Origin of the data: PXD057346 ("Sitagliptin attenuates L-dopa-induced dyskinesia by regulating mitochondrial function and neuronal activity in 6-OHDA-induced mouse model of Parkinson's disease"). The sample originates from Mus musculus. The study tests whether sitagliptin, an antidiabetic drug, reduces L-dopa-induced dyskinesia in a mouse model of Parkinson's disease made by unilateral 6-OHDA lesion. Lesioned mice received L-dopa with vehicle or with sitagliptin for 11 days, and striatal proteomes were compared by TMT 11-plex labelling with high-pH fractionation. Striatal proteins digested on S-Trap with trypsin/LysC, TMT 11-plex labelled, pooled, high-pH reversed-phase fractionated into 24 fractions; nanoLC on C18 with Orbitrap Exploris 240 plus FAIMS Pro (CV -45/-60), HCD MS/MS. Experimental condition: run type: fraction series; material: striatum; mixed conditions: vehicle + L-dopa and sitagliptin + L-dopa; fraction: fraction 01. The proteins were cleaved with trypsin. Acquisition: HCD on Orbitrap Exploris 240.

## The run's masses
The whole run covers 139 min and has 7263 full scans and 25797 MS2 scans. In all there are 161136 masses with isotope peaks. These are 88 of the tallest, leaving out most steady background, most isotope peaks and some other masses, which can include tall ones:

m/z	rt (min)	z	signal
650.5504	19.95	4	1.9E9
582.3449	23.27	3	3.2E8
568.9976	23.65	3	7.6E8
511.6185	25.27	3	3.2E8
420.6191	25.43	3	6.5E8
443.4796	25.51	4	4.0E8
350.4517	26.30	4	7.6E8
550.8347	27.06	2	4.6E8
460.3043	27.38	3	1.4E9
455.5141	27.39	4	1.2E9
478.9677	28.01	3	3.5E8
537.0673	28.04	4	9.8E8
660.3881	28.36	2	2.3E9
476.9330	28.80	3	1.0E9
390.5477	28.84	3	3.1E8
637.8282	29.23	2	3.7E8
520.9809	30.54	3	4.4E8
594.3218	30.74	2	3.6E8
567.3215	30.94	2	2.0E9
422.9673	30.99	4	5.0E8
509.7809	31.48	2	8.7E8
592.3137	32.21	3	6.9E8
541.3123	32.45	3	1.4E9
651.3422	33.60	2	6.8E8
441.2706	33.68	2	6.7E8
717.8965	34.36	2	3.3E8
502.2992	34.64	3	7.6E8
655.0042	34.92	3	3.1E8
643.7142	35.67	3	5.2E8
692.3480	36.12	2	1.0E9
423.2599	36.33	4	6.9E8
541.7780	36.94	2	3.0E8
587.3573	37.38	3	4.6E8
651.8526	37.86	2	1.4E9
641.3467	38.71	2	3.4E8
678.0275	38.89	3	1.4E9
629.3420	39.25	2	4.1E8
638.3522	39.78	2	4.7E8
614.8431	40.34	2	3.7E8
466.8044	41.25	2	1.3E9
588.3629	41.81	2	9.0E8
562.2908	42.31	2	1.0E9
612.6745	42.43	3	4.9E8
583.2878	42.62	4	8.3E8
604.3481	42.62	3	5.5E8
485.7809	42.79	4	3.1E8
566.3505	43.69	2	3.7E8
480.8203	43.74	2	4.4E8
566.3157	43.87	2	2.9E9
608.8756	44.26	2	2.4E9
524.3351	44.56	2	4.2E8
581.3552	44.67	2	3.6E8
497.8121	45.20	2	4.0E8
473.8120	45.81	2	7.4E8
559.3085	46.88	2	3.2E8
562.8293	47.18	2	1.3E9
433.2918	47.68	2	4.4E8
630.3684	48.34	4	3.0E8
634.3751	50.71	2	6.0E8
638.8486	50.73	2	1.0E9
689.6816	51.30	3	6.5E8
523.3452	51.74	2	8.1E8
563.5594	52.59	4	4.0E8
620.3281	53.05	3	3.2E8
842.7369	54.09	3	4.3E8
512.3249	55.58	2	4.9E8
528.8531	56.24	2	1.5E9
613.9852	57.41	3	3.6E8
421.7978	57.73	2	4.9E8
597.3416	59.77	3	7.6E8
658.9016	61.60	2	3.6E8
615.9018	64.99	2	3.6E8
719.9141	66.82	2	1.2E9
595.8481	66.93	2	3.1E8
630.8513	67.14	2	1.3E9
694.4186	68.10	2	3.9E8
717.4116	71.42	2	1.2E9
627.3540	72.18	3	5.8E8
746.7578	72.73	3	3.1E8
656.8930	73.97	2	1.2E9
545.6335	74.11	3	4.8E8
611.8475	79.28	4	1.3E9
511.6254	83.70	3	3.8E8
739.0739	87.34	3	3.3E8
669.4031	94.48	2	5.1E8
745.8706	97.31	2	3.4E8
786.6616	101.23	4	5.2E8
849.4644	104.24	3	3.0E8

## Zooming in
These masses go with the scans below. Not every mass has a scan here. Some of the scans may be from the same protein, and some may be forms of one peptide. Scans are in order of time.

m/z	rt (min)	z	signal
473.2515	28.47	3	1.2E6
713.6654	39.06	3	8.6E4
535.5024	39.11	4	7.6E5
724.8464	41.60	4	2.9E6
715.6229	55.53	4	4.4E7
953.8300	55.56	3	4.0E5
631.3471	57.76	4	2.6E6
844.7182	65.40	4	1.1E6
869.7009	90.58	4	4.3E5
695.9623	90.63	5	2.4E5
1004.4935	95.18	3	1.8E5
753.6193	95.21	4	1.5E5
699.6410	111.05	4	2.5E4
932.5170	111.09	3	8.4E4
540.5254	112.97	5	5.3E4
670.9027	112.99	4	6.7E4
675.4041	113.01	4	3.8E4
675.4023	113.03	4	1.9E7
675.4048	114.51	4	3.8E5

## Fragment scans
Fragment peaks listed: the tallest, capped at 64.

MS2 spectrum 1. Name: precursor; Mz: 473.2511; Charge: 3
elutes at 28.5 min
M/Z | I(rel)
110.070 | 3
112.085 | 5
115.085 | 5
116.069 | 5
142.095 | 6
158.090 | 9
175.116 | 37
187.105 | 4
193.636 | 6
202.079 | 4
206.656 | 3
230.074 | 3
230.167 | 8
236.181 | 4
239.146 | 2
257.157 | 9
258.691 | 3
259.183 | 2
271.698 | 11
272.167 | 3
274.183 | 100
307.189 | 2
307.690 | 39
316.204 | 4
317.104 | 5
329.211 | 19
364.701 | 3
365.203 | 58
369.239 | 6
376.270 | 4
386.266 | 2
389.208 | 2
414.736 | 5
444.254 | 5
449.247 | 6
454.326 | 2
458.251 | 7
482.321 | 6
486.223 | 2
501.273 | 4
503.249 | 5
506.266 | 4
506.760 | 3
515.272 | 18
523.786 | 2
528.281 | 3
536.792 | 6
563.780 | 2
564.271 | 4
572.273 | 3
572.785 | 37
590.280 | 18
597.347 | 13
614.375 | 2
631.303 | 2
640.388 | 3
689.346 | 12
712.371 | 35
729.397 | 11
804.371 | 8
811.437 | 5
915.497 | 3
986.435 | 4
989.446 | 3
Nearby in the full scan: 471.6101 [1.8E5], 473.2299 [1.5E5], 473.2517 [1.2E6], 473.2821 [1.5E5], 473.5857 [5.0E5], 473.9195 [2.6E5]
What each peak is: 112.085 R-NH3 immonium, 158.090 y1-NH3, 175.116 y1, 187.105 internal VS, 193.636 b1^2, 202.079 internal SN, 230.074 internal ND, 230.167 tag ion, 257.157 y2-NH3, 274.183 y2, 307.690 b3^2, 317.104 internal SND, 365.203 b4^2, 386.266 b1, 389.208 y3, 414.736 b5^2, 449.247 b6-H2O^2, 458.251 b6^2, 482.321 b2-NH3, 486.223 y4-NH3, 503.249 y4, 506.266 b7-H2O^2, 506.760 b7-NH3^2, 515.272 b7^2, 563.780 b8-H2O^2, 564.271 b8-NH3^2, 572.273 y5-H2O, 572.785 b8^2, 590.280 y5, 597.347 b3-NH3, 614.375 b3, 689.346 y6, 712.371 b4-NH3, 729.397 b4, 804.371 y7, 811.437 b5-NH3, 915.497 b6
Rank 1: [+229.1629]-RLDDVSNDVR
Posterior probability: 99%
From: Dynein axonemal assembly factor 5 (Dnaaf5, B9EJR8)

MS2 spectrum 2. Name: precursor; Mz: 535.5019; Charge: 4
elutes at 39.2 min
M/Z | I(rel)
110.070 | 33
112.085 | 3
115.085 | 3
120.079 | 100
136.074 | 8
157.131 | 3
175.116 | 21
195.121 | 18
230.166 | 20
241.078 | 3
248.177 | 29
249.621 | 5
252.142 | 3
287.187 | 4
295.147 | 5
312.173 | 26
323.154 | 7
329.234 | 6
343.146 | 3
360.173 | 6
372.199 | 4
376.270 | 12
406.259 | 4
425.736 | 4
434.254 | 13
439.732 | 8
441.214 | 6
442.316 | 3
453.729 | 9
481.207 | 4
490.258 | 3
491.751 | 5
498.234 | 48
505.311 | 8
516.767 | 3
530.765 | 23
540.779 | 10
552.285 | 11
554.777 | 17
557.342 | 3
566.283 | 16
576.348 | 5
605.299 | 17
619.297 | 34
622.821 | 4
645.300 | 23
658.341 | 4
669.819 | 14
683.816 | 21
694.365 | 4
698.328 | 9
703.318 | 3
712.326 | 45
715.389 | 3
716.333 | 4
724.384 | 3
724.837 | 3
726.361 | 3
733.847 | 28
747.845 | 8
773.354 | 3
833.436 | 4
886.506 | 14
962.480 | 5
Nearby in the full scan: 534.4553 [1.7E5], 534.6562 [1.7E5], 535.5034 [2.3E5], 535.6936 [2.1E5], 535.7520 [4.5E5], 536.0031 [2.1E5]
What each peak is: 110.070 H immonium, 112.085 R-NH3 immonium, 120.079 F immonium, 136.074 Y immonium, 175.116 y1, 230.166 tag ion, 249.621 y4^2, 287.187 b1, 295.147 y2-NH3, 312.173 y2, 323.154 y5^2, 406.259 a2, 425.736 b5^2, 434.254 b2, 441.214 y3, 481.207 y4-NH3, 490.258 b6^2, 498.234 y4, 554.777 b7^2, 619.297 b8^2, 645.300 y5, 683.816 b9^2, 694.365 b4, 698.328 y6-H2O, 703.318 b10-H2O^2, 712.326 b10^2, 716.333 y6, 747.845 b11^2, 773.354 y7, 833.436 b5-NH3, 962.480 b6-NH3
Rank 1: [+229.1629]-GFPYREEEEGAFGEHR
Posterior probability: 99%
From: Microtubule-associated protein 2 (Map2, P20357)

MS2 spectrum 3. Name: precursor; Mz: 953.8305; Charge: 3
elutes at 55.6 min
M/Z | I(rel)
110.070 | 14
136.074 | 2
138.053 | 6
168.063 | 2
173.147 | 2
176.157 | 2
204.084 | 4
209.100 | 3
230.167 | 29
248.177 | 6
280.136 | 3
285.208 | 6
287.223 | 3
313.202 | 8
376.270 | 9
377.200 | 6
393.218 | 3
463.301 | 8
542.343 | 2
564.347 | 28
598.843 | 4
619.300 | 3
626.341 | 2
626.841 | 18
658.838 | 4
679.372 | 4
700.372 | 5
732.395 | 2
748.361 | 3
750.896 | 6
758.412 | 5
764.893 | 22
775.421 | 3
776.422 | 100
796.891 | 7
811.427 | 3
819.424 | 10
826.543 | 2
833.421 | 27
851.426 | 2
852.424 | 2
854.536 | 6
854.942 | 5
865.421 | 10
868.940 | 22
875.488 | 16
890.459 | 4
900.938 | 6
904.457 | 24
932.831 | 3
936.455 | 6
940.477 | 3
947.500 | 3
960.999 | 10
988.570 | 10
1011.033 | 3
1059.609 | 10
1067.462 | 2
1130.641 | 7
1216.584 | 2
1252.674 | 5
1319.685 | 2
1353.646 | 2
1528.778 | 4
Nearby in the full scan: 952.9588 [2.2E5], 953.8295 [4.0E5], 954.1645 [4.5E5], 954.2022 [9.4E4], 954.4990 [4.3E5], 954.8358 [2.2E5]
What each peak is: 110.070 H immonium, 209.100 internal HA, 230.167 tag ion, 280.136 internal HAA, 376.270 y1, 377.200 b1, 393.218 internal HAAL, 463.301 y2, 542.343 internal PSK[+229.1629], 564.347 y3, 658.838 b8^2, 679.372 y4, 758.412 y5-H2O, 776.422 y5, 796.891 b10^2, 854.536 b4-CH4SO, 865.421 b11^2, 875.488 y6, 900.938 b12^2, 936.455 b13^2, 988.570 y7, 1059.609 y8, 1130.641 y9, 1252.674 b8-CH4SO, 1528.778 b10-CH4SO
Rank 1: [+229.1629]-M[+15.9949]PSK[+229.1629]PGEDFEHAALVPDTSK[+229.1629]
Posterior probability: 99%
From: Microtubule-associated protein 2 (Map2, P20357)

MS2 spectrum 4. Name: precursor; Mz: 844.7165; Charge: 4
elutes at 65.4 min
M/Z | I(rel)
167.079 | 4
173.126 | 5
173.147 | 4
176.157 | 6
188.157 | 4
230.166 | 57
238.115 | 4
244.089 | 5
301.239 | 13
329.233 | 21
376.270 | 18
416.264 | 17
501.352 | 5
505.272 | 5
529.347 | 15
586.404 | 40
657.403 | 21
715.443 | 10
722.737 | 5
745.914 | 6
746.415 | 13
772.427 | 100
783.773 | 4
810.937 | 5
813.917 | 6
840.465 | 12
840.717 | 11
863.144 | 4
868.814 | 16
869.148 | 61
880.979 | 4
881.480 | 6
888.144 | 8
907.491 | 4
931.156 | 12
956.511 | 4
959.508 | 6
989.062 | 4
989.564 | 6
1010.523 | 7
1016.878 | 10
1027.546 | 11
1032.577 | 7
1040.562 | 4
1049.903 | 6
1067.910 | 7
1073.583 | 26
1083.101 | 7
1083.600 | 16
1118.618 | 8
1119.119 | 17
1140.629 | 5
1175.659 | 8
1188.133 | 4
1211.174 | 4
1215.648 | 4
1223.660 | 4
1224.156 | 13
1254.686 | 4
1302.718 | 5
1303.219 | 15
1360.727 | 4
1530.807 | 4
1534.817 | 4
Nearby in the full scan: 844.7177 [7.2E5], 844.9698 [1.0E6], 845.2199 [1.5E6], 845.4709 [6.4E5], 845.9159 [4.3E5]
What each peak is: 230.166 tag ion, 244.089 internal QD, 301.239 a1, 329.233 b1, 376.270 y1, 416.264 b2, 501.352 a3, 529.347 b3, 586.404 y3, 657.403 b4, 715.443 y4, 745.914 y9^2, 772.427 b5, 783.773 y15^3, 840.465 parent-NH3^4, 840.717 parent-NH3^4 iso1, 868.814 y18^3, 956.511 b7, 959.508 y6, 989.062 y11^2, 989.564 y11^2 iso1, 1010.523 b8-NH3, 1027.546 b8, 1032.577 y12^2, 1083.101 y13^2, 1083.600 y13^2 iso1, 1118.618 y14^2, 1119.119 y14^2 iso1, 1140.629 b9, 1302.718 y18^2
Rank 1: [+229.1629]-VSLQDPSALATSK[+229.1629]ESSK[+229.1629]DEEPLK[+229.1629]
Posterior probability: 99%
From: Microtubule-associated protein 2 (Map2, P20357)

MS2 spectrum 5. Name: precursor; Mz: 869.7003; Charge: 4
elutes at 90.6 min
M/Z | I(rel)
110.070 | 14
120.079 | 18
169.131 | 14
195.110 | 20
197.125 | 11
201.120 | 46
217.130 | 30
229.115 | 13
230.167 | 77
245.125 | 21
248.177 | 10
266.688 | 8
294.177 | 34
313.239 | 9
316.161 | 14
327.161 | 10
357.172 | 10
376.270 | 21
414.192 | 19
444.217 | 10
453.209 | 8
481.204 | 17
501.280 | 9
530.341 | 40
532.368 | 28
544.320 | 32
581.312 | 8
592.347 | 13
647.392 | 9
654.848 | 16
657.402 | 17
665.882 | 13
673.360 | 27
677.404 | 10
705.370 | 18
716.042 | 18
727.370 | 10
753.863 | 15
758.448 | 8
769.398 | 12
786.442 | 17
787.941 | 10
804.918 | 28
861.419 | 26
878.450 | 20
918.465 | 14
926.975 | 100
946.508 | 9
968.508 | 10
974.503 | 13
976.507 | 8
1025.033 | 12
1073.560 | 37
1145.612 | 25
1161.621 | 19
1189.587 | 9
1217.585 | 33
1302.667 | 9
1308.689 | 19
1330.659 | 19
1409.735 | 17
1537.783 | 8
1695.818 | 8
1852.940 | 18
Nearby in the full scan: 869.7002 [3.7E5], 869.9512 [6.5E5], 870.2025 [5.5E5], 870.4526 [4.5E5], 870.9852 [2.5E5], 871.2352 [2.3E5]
What each peak is: 120.079 F immonium, 169.131 internal PV-CO, 195.110 internal PP, 197.125 internal PV, 201.120 a2, 217.130 internal PF-CO, 229.115 b2, 230.167 tag ion, 245.125 internal PF, 266.688 y2^2, 294.177 internal PPV, 316.161 internal PFA, 357.172 b3, 376.270 y1, 414.192 b4, 444.217 internal PFAQ, 532.368 y2, 544.320 internal GEK[+229.1629], 581.312 y8^2, 647.392 y3, 654.848 y9^2, 657.402 internal GEK[+229.1629]L, 673.360 internal EGEK[+229.1629], 705.370 y10^2, 716.042 y17^3, 769.398 y11^2, 804.918 y12^2, 878.450 y13^2, 918.465 y14-NH3^2, 926.975 y14^2, 976.507 y15^2, 1025.033 y16^2, 1073.560 y17^2, 1161.621 y8, 1189.587 a9, 1217.585 b9, 1302.667 a10, 1308.689 y9, 1330.659 b10, 1409.735 y10, 1537.783 y11, 1852.940 y14
Rank 1: DLQGMEGEK[+229.1629]LPPVPFAQTFGTNLEDRK[+229.1629]
Posterior probability: 99%
From: Microtubule-associated protein 2 (Map2, P20357)

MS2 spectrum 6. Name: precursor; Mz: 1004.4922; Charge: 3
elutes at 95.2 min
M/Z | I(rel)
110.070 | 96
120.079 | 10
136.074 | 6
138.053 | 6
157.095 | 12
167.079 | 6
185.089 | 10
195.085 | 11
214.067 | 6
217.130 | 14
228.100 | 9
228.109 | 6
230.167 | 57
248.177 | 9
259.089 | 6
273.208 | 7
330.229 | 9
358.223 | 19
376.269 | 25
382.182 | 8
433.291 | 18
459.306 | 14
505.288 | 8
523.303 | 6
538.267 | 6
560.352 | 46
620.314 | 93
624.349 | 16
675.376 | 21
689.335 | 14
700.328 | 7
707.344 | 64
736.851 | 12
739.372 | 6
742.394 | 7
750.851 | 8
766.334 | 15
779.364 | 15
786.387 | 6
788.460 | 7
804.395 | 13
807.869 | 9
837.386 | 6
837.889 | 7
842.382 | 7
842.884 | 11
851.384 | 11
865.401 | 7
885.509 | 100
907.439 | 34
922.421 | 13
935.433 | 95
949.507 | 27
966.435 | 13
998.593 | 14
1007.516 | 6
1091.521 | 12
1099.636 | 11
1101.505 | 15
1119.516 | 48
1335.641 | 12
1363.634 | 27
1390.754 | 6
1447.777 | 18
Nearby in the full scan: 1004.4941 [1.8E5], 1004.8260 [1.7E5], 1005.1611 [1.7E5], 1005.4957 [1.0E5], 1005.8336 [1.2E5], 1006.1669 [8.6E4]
What each peak is: 110.070 H immonium, 120.079 F immonium, 157.095 internal SP-CO, 167.079 internal SP-H2O, 185.089 internal SP, 195.085 internal HG, 230.167 tag ion, 330.229 a1, 358.223 b1, 376.269 y1, 382.182 internal PFH, 459.306 y2-CH4SO, 505.288 b2, 523.303 y2, 560.352 y3-CH4SO, 620.314 b3, 624.349 y3, 675.376 y4-CH4SO, 689.335 b4-H2O, 707.344 b4, 739.372 y4, 750.851 b11^2, 779.364 b12^2, 786.387 b5-H2O, 788.460 y5-CH4SO, 804.395 b5, 807.869 b13^2, 842.382 b14-H2O^2, 842.884 b14-H2O^2 iso1, 851.384 b14^2, 885.509 y6-CH4SO, 907.439 a6, 935.433 b6, 949.507 y6, 966.435 b16-H2O^2, 998.593 y7-CH4SO, 1091.521 a8, 1099.636 y8-CH4SO, 1101.505 b8-H2O, 1119.516 b8, 1335.641 a10, 1363.634 b10, 1390.754 y11-CH4SO, 1447.777 y12-CH4SO
Rank 1: [+229.1629]-QFDSPMPSPFHGGSFTLPLDTM[+15.9949]K[+229.1629]
Posterior probability: 99%
From: Microtubule-associated protein 2 (Map2, P20357)

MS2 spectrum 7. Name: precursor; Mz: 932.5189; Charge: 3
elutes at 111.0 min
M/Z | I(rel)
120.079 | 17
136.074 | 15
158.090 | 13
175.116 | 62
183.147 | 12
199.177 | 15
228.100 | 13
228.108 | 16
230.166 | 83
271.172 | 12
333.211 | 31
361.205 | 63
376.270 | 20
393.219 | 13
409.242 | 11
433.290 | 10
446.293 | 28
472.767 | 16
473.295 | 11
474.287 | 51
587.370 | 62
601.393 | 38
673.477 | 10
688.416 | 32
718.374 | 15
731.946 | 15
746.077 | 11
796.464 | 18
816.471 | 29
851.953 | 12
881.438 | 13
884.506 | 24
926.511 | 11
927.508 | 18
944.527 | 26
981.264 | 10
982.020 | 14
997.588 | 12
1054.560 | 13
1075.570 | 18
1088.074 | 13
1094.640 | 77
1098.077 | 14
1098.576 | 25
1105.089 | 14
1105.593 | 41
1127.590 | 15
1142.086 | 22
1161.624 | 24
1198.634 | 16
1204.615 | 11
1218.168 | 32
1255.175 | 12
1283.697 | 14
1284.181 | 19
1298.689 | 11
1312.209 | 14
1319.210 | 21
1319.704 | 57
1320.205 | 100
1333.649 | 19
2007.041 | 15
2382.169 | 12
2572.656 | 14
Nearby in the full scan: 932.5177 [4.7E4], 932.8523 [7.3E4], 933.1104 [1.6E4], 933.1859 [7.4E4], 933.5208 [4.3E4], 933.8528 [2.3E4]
What each peak is: 158.090 y1-NH3, 175.116 y1, 230.166 tag ion, 271.172 y2-NH3, 333.211 a1, 361.205 b1, 446.293 a2, 474.287 b2, 587.370 b3, 601.393 y5, 688.416 b4, 731.946 y13^2, 796.464 y14^2, 816.471 b5, 884.506 y8, 926.511 y16^2, 927.508 b6-NH3, 944.527 b6, 982.020 y17-NH3^2, 997.588 y9, 1054.560 y18^2, 1075.570 b7, 1094.640 y10, 1098.077 b17^2, 1098.576 b17^2 iso1, 1105.089 y19^2, 1161.624 y20^2, 1204.615 b8, 1218.168 y21^2, 1333.649 b9
Rank 1: [+229.1629]-MIITQQMEEIVRPLGPESLLLR
Posterior probability: 99%
From: Phospholipid-transporting ATPase IF (Atp11b, Q6DFW5)

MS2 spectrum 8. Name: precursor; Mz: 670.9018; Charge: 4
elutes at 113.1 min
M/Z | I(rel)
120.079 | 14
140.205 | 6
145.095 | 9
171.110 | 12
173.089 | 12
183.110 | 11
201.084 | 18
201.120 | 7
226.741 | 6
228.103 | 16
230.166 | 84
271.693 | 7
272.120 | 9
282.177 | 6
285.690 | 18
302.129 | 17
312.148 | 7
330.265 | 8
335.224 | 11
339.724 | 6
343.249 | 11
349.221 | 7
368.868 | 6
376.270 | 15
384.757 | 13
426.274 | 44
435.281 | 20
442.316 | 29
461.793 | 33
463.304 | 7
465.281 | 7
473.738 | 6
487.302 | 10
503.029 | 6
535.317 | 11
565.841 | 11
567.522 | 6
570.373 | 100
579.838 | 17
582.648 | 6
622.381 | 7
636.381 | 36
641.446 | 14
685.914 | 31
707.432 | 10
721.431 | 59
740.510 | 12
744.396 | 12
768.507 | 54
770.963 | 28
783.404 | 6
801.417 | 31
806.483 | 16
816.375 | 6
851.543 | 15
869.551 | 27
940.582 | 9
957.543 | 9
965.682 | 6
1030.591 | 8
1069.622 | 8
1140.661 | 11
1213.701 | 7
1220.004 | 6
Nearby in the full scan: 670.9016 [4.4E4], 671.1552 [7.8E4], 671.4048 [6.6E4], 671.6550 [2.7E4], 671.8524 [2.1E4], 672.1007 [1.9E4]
What each peak is: 145.095 internal TA-CO, 171.110 internal AV, 173.089 internal TA, 183.110 internal VT-H2O, 201.084 internal AE, 201.120 internal VT, 230.166 tag ion, 272.120 internal AEA, 302.129 internal TAE, 343.249 b1, 376.270 y1, 442.316 b2, 487.302 y2, 570.373 b3, 579.838 y6^2, 636.381 y7^2, 641.446 internal AVLK[+229.1629], 685.914 y8^2, 721.431 y9^2, 740.510 a5, 744.396 y4, 768.507 b5, 770.963 y10^2, 783.404 y5-H2O, 801.417 y5, 806.483 y11^2, 851.543 b6-H2O, 869.551 b6, 940.582 b7, 1069.622 b8, 1140.661 b9
Rank 1: [+229.1629]-IVQVVTAEAVAVLK[+229.1629]GEQE[-18.0106]K[+229.1629]
Posterior probability: 60%
Alternatives: [+229.1629]-IVQVVTAEAVAVLK[+229.1629]GE[-18.0106]QEK[+229.1629] (prob. 30%)
From: Microtubule-associated protein 2 (Map2, P20357)

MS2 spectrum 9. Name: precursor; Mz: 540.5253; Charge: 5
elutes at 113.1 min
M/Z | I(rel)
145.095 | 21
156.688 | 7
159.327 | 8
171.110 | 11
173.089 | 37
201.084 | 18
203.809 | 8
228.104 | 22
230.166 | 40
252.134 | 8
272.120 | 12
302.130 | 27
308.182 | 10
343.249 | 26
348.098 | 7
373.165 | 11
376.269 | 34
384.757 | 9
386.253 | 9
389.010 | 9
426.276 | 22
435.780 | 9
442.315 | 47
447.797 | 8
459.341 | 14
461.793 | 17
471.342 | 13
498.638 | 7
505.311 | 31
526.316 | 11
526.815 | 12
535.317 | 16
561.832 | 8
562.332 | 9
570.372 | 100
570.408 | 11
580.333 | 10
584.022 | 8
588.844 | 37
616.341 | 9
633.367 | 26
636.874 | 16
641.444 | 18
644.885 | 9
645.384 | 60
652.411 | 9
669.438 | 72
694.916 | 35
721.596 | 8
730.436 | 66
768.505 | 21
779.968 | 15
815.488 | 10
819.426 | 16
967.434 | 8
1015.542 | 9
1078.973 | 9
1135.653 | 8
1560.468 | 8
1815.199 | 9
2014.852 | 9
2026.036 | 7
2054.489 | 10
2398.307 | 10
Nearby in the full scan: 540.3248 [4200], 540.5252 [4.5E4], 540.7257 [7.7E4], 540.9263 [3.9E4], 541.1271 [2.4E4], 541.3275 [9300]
What each peak is: 145.095 internal TA-CO, 171.110 internal AV, 173.089 internal TA, 201.084 internal AE, 230.166 tag ion, 272.120 internal AEA, 302.130 internal TAE, 308.182 y3-H2O^2, 343.249 b1, 373.165 internal TAEA, 376.269 y1, 442.315 b2, 471.342 internal LK[+229.1629], 505.311 y2, 570.372 b3, 570.408 internal VLK[+229.1629], 580.333 y6-NH3^2, 588.844 y6^2, 616.341 y3-NH3, 633.367 y3, 636.874 y7-NH3^2, 641.444 a4, 645.384 y7^2, 652.411 b4-NH3, 669.438 b4, 694.916 y8^2, 730.436 y9^2, 768.505 b5, 779.968 y10^2, 815.488 y11^2, 819.426 y5
Rank 1: [+229.1629]-IVQVVTAEAVAVLK[+229.1629]GEQEK[+229.1629]
Posterior probability: 99%
From: Microtubule-associated protein 2 (Map2, P20357)

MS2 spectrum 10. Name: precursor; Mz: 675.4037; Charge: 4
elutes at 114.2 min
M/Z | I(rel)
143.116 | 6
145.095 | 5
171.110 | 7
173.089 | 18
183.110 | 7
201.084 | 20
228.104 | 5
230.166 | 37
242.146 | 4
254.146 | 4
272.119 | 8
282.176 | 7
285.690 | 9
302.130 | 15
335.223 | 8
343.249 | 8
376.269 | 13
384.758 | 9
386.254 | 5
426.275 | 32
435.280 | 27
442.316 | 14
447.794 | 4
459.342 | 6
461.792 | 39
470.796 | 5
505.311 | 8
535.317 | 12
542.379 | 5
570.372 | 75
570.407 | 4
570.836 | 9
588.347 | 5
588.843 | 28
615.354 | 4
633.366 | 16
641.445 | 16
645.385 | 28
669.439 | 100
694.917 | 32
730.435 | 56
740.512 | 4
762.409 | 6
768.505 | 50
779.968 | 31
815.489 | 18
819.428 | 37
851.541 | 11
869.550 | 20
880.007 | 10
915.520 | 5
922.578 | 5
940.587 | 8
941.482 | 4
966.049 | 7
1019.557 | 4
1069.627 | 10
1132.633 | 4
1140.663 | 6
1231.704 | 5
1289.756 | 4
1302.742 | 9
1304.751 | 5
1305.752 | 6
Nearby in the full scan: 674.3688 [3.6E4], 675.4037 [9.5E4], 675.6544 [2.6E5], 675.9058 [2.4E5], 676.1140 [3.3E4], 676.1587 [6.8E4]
Same neutral mass as scan 9, at another charge. Shared peaks include that scan's y3, y5, y6^2, y7^2, y8^2, y9^2, y10^2 and y11^2.
What each peak is: 143.116 internal AV-CO, 145.095 internal TA-CO, 171.110 internal AV, 173.089 internal TA, 201.084 internal AE, 230.166 tag ion, 242.146 internal AVA, 272.119 internal AEA, 302.130 internal TAE, 343.249 b1, 376.269 y1, 442.316 b2, 505.311 y2, 542.379 a3, 570.372 b3, 570.407 internal VLK[+229.1629], 588.843 y6^2, 615.354 y3-H2O, 633.366 y3, 641.445 a4, 645.385 y7^2, 669.439 b4, 694.917 y8^2, 730.435 y9^2, 740.512 a5, 762.409 y4, 768.505 b5, 779.968 y10^2, 815.489 y11^2, 819.428 y5, 851.541 b6-H2O, 869.550 b6, 880.007 y12^2, 915.520 y13^2, 922.578 b7-H2O, 940.587 b7, 966.049 y14^2, 1069.627 b8, 1140.663 b9, 1289.756 y7
Rank 1: [+229.1629]-IVQVVTAEAVAVLK[+229.1629]GEQEK[+229.1629]
Posterior probability: 99%
From: Microtubule-associated protein 2 (Map2, P20357)

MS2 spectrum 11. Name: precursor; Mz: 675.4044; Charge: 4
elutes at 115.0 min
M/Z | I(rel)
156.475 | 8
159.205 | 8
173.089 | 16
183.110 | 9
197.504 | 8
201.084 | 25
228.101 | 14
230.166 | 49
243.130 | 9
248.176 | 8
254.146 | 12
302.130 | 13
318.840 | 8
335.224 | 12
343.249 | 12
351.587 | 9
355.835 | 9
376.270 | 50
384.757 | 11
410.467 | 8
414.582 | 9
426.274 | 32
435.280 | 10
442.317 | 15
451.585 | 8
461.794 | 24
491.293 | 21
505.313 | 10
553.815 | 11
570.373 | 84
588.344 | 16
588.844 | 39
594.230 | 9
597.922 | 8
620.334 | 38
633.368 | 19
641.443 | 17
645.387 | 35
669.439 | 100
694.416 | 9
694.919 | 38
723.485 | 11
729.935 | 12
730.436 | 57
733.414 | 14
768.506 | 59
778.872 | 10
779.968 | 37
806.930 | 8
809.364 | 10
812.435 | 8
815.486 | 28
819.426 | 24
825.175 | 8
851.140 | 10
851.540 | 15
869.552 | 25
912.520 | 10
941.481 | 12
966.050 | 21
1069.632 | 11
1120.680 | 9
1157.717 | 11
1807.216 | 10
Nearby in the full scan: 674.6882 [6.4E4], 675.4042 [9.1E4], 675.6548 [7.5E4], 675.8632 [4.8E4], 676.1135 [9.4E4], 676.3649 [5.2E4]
Same neutral mass as scan 9, in a different charge state, but 2 min later. The peaks in common include scan 9's y3, y5, y6^2, y7^2, y8^2, y9^2, y10^2 and y11^2.
What each peak is: 173.089 internal TA, 201.084 internal AE, 230.166 tag ion, 302.130 internal TAE, 343.249 b1, 376.270 y1, 442.317 b2, 505.313 y2, 570.373 b3, 588.844 y6^2, 633.368 y3, 641.443 a4, 645.387 y7^2, 669.439 b4, 694.919 y8^2, 730.436 y9^2, 768.506 b5, 779.968 y10^2, 815.486 y11^2, 819.426 y5, 851.540 b6-H2O, 869.552 b6, 966.050 y14^2, 1069.632 b8
Rank 1: [+229.1629]-IVQVVTAEAVAVLK[+229.1629]GEQEK[+229.1629]
Posterior probability: 99%
From: Microtubule-associated protein 2 (Map2, P20357)

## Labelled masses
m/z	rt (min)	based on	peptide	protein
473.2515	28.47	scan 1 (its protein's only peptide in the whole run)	[+229.1629]-RLDDVSNDVR	Dnaaf5 (rests on one peptide)
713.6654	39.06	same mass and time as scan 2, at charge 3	[+229.1629]-GFPYREEEEGAFGEHR	Map2
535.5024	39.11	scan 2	[+229.1629]-GFPYREEEEGAFGEHR	Map2
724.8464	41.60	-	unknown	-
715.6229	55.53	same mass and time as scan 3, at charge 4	[+229.1629]-M[+15.9949]PSK[+229.1629]PGEDFEHAALVPDTSK[+229.1629]	Map2
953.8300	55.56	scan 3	[+229.1629]-M[+15.9949]PSK[+229.1629]PGEDFEHAALVPDTSK[+229.1629]	Map2
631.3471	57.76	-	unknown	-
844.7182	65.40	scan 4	[+229.1629]-VSLQDPSALATSK[+229.1629]ESSK[+229.1629]DEEPLK[+229.1629]	Map2
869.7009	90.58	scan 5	DLQGMEGEK[+229.1629]LPPVPFAQTFGTNLEDRK[+229.1629]	Map2
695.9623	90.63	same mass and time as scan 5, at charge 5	DLQGMEGEK[+229.1629]LPPVPFAQTFGTNLEDRK[+229.1629]	Map2
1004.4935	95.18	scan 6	[+229.1629]-QFDSPMPSPFHGGSFTLPLDTM[+15.9949]K[+229.1629]	Map2
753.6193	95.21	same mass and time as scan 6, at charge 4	[+229.1629]-QFDSPMPSPFHGGSFTLPLDTM[+15.9949]K[+229.1629]	Map2
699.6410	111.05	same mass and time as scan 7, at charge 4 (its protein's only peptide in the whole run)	[+229.1629]-MIITQQMEEIVRPLGPESLLLR	Atp11b (rests on one peptide)
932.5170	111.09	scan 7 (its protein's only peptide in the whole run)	[+229.1629]-MIITQQMEEIVRPLGPESLLLR	Atp11b (rests on one peptide)
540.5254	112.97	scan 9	[+229.1629]-IVQVVTAEAVAVLK[+229.1629]GEQEK[+229.1629]	Map2
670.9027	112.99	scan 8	[+229.1629]-IVQVVTAEAVAVLK[+229.1629]GEQE[-18.0106]K[+229.1629] (site uncertain)	Map2
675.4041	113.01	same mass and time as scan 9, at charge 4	[+229.1629]-IVQVVTAEAVAVLK[+229.1629]GEQEK[+229.1629]	Map2
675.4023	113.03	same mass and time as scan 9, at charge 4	[+229.1629]-IVQVVTAEAVAVLK[+229.1629]GEQEK[+229.1629]	Map2
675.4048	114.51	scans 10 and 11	[+229.1629]-IVQVVTAEAVAVLK[+229.1629]GEQEK[+229.1629]	Map2

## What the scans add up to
- Scans 2, 3, 4, 5, 6, 8, 9, 10 and 11: 6 peptides of Microtubule-associated protein 2 (Map2, P20357). These scans cover residues 47-62, 94-112, 184-203, 210-236, 306-328 and 350-372 of its 1828 residues.